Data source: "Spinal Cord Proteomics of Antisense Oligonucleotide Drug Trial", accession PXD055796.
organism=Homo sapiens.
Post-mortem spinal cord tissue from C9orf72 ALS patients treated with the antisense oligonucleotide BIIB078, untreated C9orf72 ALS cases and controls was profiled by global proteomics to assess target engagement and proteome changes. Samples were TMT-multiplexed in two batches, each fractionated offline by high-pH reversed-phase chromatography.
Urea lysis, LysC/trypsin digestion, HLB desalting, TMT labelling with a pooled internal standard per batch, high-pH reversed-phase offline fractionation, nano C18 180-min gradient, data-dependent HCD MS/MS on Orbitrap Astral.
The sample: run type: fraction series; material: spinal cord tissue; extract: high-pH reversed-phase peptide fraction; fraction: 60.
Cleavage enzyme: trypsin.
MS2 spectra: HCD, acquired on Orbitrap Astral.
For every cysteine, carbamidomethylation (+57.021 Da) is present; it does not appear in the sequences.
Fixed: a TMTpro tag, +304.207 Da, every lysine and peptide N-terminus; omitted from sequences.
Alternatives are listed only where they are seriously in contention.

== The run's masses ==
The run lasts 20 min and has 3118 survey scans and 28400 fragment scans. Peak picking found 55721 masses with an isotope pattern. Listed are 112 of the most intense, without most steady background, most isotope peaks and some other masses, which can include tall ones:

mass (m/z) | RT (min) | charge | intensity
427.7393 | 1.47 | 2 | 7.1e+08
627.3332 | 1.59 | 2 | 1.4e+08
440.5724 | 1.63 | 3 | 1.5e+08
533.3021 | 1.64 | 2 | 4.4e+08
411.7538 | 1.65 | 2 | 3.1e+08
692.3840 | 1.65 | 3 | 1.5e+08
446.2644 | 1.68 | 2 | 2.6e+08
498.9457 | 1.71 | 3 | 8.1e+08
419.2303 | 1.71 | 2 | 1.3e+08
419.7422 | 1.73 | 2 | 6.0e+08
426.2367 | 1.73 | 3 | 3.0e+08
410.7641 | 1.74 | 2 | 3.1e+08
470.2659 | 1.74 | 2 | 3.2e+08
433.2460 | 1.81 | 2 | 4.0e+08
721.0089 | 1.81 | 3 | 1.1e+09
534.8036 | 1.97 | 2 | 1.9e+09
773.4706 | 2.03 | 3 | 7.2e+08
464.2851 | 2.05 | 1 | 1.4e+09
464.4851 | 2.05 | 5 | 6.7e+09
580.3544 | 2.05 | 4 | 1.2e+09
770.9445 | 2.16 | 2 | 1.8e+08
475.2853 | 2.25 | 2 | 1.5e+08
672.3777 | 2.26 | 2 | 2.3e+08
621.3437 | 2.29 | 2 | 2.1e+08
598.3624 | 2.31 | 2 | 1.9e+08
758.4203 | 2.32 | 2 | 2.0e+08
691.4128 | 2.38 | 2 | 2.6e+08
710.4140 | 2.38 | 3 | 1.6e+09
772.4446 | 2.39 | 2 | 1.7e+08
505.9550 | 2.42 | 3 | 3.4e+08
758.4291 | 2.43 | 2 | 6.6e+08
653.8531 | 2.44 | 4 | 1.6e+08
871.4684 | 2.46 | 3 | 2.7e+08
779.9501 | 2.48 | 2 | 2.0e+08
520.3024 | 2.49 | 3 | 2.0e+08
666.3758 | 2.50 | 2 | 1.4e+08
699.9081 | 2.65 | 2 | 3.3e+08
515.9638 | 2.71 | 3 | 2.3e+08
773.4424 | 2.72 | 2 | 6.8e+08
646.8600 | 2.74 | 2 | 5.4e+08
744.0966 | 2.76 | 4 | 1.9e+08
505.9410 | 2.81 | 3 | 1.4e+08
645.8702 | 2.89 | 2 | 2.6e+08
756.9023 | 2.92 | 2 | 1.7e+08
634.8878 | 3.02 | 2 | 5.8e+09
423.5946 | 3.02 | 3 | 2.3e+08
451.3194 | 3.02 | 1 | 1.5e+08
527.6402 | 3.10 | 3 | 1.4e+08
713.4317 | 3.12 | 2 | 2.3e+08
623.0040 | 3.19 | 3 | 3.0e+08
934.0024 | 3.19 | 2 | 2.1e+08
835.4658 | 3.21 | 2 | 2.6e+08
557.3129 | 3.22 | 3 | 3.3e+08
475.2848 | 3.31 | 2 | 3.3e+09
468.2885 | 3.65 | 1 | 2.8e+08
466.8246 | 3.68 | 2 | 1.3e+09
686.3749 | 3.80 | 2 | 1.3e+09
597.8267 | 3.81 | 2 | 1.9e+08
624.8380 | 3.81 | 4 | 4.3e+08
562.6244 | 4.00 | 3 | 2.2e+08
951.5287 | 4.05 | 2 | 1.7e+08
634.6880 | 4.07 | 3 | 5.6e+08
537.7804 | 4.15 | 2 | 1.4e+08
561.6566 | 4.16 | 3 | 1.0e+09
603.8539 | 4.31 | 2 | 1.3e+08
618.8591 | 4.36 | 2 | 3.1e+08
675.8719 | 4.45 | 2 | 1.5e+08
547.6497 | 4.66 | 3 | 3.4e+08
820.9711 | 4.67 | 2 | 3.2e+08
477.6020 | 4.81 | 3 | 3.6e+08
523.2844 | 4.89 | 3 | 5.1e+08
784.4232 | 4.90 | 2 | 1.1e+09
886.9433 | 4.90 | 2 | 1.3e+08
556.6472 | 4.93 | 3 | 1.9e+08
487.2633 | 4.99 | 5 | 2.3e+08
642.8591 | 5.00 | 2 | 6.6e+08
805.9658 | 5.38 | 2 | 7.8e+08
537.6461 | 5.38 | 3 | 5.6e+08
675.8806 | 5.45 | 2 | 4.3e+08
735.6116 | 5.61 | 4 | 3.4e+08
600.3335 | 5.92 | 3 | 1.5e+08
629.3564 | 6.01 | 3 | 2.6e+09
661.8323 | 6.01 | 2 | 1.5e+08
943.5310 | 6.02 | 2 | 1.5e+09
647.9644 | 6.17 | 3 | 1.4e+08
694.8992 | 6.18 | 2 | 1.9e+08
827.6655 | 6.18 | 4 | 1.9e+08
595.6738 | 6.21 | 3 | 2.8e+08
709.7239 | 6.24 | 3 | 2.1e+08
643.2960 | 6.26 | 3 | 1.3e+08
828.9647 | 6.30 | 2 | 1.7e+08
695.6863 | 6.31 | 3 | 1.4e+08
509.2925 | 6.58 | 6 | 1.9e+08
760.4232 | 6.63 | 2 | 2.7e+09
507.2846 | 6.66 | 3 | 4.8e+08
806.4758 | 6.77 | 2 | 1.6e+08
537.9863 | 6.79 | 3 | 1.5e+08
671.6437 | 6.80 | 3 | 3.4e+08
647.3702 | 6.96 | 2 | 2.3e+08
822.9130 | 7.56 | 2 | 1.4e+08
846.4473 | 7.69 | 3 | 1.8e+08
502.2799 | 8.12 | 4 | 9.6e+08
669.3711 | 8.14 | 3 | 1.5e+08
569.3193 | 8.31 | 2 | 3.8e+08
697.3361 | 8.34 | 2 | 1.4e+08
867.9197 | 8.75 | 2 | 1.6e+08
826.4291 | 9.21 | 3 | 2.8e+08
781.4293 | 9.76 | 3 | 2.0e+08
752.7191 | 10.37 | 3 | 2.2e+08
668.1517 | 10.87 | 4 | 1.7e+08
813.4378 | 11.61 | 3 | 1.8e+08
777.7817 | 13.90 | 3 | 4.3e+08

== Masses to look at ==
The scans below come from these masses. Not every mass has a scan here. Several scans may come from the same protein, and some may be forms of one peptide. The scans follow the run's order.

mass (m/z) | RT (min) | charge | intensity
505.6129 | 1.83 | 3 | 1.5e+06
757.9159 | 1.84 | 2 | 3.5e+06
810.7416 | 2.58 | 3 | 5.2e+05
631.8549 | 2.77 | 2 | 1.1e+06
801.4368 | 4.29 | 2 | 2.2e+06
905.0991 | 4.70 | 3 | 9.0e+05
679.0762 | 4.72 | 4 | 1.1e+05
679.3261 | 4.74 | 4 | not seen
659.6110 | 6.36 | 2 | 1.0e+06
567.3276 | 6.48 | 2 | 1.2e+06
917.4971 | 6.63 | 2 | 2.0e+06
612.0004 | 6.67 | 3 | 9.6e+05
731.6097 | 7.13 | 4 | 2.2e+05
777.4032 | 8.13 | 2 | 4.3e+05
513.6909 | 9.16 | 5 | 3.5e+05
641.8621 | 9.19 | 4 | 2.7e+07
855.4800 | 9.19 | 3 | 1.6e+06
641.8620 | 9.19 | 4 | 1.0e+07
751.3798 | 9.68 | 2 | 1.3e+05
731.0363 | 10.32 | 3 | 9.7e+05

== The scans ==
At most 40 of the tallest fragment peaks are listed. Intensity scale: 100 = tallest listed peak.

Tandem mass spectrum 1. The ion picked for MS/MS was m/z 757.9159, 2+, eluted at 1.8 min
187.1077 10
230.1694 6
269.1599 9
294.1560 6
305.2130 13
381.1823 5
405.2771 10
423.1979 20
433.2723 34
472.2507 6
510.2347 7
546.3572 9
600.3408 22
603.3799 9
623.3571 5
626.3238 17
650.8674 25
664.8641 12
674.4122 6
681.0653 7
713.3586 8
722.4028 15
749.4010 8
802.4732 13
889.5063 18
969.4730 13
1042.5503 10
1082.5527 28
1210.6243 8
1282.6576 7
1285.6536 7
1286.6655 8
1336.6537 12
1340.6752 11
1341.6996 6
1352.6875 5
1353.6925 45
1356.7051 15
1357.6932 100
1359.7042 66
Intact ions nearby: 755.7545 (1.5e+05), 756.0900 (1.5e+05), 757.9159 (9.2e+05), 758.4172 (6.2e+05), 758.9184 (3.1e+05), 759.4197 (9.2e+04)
Proposed peptide: QLGAQSPGREPA - 99%
Annotated peaks: y2 187.1077; intact tag 305.2130; a1 405.2771; b1 433.2723; y4 472.2507; b2 546.3572; b9 2+ 600.3408; b3 603.3799; y6 626.3238; b10 2+ 664.8641; b4 674.4122; y7 713.3586; precursor-NH3 2+ 749.4010; b5 802.4732; b6 889.5063; y10 969.4730; y11 1082.5527

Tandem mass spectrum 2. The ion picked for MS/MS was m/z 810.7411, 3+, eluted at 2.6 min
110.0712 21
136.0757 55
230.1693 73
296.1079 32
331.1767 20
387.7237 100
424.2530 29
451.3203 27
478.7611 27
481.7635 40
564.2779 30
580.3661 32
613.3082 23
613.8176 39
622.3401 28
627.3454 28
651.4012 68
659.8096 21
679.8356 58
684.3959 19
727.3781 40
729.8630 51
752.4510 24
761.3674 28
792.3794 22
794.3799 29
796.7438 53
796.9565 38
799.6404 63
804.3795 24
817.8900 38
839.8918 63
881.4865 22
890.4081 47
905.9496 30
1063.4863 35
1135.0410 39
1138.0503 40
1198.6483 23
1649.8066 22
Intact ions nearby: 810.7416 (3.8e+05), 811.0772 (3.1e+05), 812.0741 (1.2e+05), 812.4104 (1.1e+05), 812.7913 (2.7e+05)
Proposed peptide: RTPDTSTYCYETAEK - 99%
Annotated peaks: Y immonium 136.0757; b4 2+ 387.7237; y1 451.3203; b6 2+ 481.7635; y2 580.3661; b8 2+ 613.8176; y3 651.4012; y4 752.4510; b11 2+ 839.8918; y5 881.4865; b12 2+ 890.4081

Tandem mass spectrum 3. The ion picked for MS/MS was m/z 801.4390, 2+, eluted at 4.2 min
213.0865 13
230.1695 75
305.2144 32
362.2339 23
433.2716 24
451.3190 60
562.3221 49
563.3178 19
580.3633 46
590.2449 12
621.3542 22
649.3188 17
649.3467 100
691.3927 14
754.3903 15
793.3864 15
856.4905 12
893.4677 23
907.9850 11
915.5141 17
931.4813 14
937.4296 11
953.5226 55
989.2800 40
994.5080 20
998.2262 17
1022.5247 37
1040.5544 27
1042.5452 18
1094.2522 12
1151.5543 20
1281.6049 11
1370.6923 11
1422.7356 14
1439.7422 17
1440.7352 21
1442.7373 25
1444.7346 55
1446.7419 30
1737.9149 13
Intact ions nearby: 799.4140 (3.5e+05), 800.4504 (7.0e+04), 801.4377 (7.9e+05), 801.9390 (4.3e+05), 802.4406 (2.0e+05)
Proposed peptide: GAESPFEEK - 99%
Annotated peaks: intact tag 305.2144; b1 362.2339; b2 433.2716; y1 451.3190; b3 562.3221; y2 580.3633; a4 621.3542; b4 649.3467; y3-H2O 691.3927; b6 893.4677; y5 953.5226; b7 1022.5247; y6 1040.5544; b8 1151.5543

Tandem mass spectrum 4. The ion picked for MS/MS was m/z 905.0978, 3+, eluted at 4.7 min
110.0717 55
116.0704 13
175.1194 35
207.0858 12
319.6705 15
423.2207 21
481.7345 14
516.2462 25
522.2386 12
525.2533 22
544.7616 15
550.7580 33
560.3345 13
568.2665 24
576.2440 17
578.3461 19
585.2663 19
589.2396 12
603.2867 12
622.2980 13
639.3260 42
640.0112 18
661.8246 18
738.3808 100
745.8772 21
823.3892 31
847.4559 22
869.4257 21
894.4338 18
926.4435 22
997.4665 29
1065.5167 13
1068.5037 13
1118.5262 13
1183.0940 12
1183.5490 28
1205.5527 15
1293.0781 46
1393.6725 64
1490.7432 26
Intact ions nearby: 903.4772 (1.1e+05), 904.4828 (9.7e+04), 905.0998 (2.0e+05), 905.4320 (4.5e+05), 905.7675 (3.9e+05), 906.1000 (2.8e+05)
Proposed peptide: TATCHSSSSPPIDAASAEPYGFR - 99%
Annotated peaks: H immonium 110.0717; y1 175.1194; b6 2+ 481.7345; b7-H2O 2+ 516.2462; b7 2+ 525.2533; b3-H2O 560.3345; b3 578.3461; b9-H2O 2+ 603.2867; y5-NH3 622.2980; y5 639.3260; b4 738.3808; y14 2+ 745.8772; b13 2+ 823.3892; b15 2+ 894.4338; y8 926.4435; y9 997.4665; y10 1068.5037; b8-H2O 1118.5262; y11 1183.5490; b9-H2O 1205.5527; y13 1393.6725; y14 1490.7432

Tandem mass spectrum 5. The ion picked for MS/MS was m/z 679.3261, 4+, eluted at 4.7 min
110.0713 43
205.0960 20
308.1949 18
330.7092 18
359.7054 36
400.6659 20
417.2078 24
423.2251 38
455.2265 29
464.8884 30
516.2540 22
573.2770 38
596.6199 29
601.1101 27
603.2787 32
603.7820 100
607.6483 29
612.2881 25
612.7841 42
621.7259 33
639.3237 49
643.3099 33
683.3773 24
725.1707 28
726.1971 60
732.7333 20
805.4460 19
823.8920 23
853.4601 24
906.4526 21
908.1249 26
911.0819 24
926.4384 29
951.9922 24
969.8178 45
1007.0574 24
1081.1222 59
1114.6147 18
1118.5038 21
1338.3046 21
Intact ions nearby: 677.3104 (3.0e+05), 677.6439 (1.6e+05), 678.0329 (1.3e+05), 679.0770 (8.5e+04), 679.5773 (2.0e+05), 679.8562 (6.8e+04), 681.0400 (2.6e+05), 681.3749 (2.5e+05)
Proposed peptide: TATCHSSSSPPIDAASAEPYGFR picked at isotope +1 - 60%
Annotated peaks: H immonium 110.0713; b7-H2O 2+ 516.2540; b9-H2O 2+ 603.2787; b9-H2O 2+ iso1 603.7820; b9 2+ 612.2881; b9 2+ iso1 612.7841; y5 639.3237; y16-H2O 2+ 823.8920; y8 926.4384; b8-H2O 1118.5038

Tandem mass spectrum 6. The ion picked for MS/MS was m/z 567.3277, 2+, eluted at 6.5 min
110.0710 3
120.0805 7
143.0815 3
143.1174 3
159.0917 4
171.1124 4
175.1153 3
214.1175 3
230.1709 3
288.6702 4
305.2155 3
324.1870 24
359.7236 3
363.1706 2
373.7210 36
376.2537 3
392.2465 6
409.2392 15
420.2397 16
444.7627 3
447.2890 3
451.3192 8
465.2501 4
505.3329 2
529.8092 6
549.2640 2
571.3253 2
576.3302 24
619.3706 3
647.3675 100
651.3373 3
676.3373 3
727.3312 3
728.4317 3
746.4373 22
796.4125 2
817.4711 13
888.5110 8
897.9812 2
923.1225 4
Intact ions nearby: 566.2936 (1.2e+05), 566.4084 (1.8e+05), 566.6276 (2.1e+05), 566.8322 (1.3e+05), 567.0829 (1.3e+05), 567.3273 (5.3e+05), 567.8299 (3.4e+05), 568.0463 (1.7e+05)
Proposed peptide: AAEAVAAAVG - 99%
Annotated peaks: int AA 143.0815; int AV-CO 143.1174; int AV 171.1124; int AAA 214.1175; intact tag 305.2155; b1 376.2537; b2 447.2890; b3 576.3302; a4 619.3706; b4 647.3675; b5-H2O 728.4317; b5 746.4373; b6 817.4711; b7 888.5110

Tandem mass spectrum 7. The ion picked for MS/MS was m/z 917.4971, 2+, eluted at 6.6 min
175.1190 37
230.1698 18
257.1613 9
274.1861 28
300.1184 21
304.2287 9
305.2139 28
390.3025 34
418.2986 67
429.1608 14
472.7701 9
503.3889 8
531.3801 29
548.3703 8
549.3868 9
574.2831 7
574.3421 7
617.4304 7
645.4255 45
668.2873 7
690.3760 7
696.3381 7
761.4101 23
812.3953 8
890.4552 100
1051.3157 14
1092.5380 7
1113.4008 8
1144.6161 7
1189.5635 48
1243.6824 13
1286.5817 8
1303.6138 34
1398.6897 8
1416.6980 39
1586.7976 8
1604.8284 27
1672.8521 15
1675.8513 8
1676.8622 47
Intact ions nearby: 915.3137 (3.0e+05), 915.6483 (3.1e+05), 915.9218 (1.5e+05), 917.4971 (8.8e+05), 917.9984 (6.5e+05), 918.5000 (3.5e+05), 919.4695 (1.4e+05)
Proposed peptide: LINPSDEAVSTEVR - 99%
Annotated peaks: y1 175.1190; y2-NH3 257.1613; y2 274.1861; int PSD 300.1184; intact tag 305.2139; a1 390.3025; b1 418.2986; int PSDE 429.1608; a2 503.3889; b2 531.3801; y5-NH3 574.2831; a3 617.4304; b3 645.4255; y6 690.3760; y7 761.4101; y8 890.4552; b8 1144.6161; y11 1189.5635; b9 1243.6824; y12-NH3 1286.5817; y12 1303.6138; y13-H2O 1398.6897; y13 1416.6980

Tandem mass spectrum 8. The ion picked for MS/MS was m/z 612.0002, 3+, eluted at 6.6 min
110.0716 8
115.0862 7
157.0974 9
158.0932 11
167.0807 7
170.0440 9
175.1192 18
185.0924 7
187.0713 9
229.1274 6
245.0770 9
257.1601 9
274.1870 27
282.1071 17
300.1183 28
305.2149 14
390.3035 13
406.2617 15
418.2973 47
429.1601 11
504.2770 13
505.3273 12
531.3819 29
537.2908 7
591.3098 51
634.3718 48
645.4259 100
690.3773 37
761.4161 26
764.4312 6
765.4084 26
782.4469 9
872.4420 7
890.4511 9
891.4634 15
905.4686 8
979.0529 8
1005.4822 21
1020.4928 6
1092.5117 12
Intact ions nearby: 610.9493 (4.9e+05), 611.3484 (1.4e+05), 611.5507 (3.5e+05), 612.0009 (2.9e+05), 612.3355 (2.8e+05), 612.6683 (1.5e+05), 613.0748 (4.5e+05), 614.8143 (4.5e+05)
The same neutral mass as scan 7, in a different charge state and at about the same time. The peaks in common include that scan's b1, b2, b3, y1, y2, y6, y7 and y8.
Proposed peptide: LINPSDEAVSTEVR - 99%
Annotated peaks: int PS-CO 157.0974; y1-NH3 158.0932; int PS-H2O 167.0807; y1 175.1192; int PS 185.0924; int DE 245.0770; y2-NH3 257.1601; y2 274.1870; int PSD-H2O 282.1071; int PSD 300.1183; intact tag 305.2149; a1 390.3035; b1 418.2973; int PSDE 429.1601; y4 504.2770; b2 531.3819; y5 591.3098; b3 645.4259; y6 690.3773; y7 761.4161; y8-H2O 872.4420; y8 890.4511; y9 1005.4822; y10 1092.5117

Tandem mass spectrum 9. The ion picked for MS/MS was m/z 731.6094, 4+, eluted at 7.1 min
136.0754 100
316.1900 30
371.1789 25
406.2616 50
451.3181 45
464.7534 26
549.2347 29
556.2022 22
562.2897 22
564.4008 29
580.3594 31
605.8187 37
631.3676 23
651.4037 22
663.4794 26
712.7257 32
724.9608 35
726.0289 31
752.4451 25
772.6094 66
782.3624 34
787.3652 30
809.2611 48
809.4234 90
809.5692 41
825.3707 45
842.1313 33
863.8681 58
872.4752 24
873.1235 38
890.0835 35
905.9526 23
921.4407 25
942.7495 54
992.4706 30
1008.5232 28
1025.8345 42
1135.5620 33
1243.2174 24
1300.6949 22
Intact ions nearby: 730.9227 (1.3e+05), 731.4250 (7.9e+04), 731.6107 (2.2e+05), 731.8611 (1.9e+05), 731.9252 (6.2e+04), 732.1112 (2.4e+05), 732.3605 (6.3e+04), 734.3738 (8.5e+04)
Proposed peptide: TPQASTYSYETSDLCYTAEK - 90%
Annotated peaks: Y immonium 136.0754; b1 406.2616; y1 451.3181; y2 580.3594; b3 631.3676; y3 651.4037; y4 752.4451; b6-H2O 872.4752

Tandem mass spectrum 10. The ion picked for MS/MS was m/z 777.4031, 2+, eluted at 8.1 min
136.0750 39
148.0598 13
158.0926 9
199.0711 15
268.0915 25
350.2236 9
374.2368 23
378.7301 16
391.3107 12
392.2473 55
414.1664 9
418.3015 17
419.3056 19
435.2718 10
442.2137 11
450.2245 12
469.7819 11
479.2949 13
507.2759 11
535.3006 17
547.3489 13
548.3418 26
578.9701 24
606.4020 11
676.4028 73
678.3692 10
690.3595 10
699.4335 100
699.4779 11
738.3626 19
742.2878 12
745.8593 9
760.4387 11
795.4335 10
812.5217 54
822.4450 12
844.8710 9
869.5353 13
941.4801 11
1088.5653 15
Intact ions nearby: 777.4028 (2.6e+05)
Proposed peptide: SPPLIGSESAYE - 70%
Annotated peaks: Y immonium 136.0750; y1 148.0598; b1 392.2473; b4 699.4335; y7 742.2878; b5 812.5217; b6 869.5353

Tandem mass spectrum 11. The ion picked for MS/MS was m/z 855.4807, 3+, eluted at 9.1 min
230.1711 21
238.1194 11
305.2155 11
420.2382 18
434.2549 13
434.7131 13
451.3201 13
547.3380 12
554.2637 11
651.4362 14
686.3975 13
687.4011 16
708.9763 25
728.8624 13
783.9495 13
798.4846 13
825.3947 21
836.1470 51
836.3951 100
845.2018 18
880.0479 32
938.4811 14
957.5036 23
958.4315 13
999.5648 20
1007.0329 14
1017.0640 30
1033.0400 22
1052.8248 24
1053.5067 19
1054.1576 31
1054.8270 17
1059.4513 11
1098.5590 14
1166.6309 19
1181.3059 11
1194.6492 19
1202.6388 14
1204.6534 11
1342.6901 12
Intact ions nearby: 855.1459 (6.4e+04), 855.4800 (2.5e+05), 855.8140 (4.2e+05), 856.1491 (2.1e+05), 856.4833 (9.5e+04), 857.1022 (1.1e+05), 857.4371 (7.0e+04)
Proposed peptide: DFEELKAEEVDVTK - 99%
Annotated peaks: intact tag 305.2155; b1 420.2382; y1 451.3201; y3 651.4362; b4 825.3947; b5 938.4811; b11 2+ 957.5036; y12 2+ 999.5648; b12 2+ 1007.0329; y8 1194.6492

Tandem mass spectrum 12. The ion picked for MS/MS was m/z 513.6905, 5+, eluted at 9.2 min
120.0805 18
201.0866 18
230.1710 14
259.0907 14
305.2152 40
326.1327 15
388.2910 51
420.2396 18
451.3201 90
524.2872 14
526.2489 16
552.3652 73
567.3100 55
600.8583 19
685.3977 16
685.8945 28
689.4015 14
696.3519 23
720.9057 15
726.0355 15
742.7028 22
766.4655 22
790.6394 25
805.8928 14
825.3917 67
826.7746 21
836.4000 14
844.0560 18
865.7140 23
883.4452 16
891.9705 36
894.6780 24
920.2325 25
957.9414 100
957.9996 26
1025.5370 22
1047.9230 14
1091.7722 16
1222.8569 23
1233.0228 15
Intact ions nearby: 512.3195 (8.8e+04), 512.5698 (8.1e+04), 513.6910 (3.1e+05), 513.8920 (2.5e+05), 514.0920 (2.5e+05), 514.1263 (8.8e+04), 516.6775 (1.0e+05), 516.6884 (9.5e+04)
The same neutral mass as scan 11, at another charge and at about the same time. Recurring here: that scan's b1, b4 and y1.
Proposed peptide: DFEELKAEEVDVTK - 99%
Annotated peaks: F immonium 120.0805; intact tag 305.2152; b1 420.2396; y1 451.3201; y2 552.3652; b2 567.3100; b6 2+ 685.8945; b3 696.3519; y4 766.4655; b4 825.3917

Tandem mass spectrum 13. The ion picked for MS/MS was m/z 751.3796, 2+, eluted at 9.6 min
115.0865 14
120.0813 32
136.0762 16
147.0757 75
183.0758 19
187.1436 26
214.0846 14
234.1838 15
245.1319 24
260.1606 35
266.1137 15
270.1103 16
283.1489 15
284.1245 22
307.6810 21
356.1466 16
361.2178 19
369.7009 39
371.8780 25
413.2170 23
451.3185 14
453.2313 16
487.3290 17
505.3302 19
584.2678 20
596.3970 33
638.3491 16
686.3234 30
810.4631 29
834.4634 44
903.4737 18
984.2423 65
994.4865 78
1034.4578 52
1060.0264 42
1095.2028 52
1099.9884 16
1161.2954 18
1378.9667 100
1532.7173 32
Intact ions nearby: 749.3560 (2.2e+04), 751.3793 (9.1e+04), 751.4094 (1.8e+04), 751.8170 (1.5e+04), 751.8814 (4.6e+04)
Proposed peptide: SIEEACFTLQ - 99%
Annotated peaks: F immonium 120.0813; y1 147.0757; y2 260.1606; b2-H2O 487.3290; b2 505.3302; b5 834.4634; b6 994.4865

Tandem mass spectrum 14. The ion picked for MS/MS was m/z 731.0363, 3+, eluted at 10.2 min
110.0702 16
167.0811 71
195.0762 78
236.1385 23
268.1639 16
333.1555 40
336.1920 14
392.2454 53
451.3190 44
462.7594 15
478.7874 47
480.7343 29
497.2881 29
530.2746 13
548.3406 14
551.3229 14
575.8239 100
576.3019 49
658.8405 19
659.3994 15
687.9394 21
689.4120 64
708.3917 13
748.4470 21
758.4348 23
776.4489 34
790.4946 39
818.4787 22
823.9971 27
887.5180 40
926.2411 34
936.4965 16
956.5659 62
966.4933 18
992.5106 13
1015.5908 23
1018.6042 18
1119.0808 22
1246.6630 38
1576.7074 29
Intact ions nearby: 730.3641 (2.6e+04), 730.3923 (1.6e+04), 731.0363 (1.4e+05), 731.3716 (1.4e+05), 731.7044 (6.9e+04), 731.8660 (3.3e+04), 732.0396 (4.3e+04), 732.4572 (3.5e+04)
Proposed peptide: SPSLSPS[Phospho]PPS[Phospho]PLEK - 85% or SPSLS[Phospho]PSPPS[Phospho]PLEK - 5%
The peaks do not settle the modification site.
Annotated peaks for the leading candidate: b1 392.2454; y1 451.3190; y6-H3PO4 2+ 478.7874; a3 548.3406; y7 2+ 576.3019; b4 689.4120; a5 748.4470; b5-H2O 758.4348; b5 776.4489; y4 790.4946; y6-H3PO4 956.5659

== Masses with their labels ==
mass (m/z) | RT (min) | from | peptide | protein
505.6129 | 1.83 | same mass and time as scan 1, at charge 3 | QLGAQSPGREPA | MAP1B
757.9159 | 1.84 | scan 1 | QLGAQSPGREPA | MAP1B
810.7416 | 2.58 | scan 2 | RTPDTSTYCYETAEK | MAP1B
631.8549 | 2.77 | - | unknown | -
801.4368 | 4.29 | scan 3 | GAESPFEEK | MAP1B
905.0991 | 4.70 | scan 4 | TATCHSSSSPPIDAASAEPYGFR | MAP1B
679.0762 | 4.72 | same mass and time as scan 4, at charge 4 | TATCHSSSSPPIDAASAEPYGFR | MAP1B
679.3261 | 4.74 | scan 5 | TATCHSSSSPPIDAASAEPYGFR picked at isotope +1 (uncertain) | MAP1B, if the peptide is right
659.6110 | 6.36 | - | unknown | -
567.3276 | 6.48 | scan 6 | AAEAVAAAVG | MAP1B
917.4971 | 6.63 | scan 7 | LINPSDEAVSTEVR | MAP1B
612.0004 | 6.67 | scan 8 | LINPSDEAVSTEVR | MAP1B
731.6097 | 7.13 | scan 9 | TPQASTYSYETSDLCYTAEK | MAP1B
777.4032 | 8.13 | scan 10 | SPPLIGSESAYE (uncertain) | MAP1B, if the peptide is right
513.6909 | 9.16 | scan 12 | DFEELKAEEVDVTK | MAP1B
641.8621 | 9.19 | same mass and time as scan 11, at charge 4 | DFEELKAEEVDVTK | MAP1B
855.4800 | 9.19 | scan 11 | DFEELKAEEVDVTK | MAP1B
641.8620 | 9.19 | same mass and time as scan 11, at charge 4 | DFEELKAEEVDVTK | MAP1B
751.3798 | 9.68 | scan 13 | SIEEACFTLQ | MAP1B
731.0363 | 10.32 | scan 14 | SPSLSPS[Phospho]PPS[Phospho]PLEK (site uncertain) | MAP1B

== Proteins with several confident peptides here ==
- Scans 1, 2, 3, 4, 6, 7, 8, 9, 11, 12, 13 and 14: 10 peptides of Microtubule-associated protein 1B (MAP1B, P46821). These scans cover residues 112-125, 377-386, 791-800, 839-852, 1071-1082, 1256-1269, 1424-1432, 1811-1833, 2033-2047 and 2051-2070 of its 2468 residues. Scans 5 and 10 may belong here too.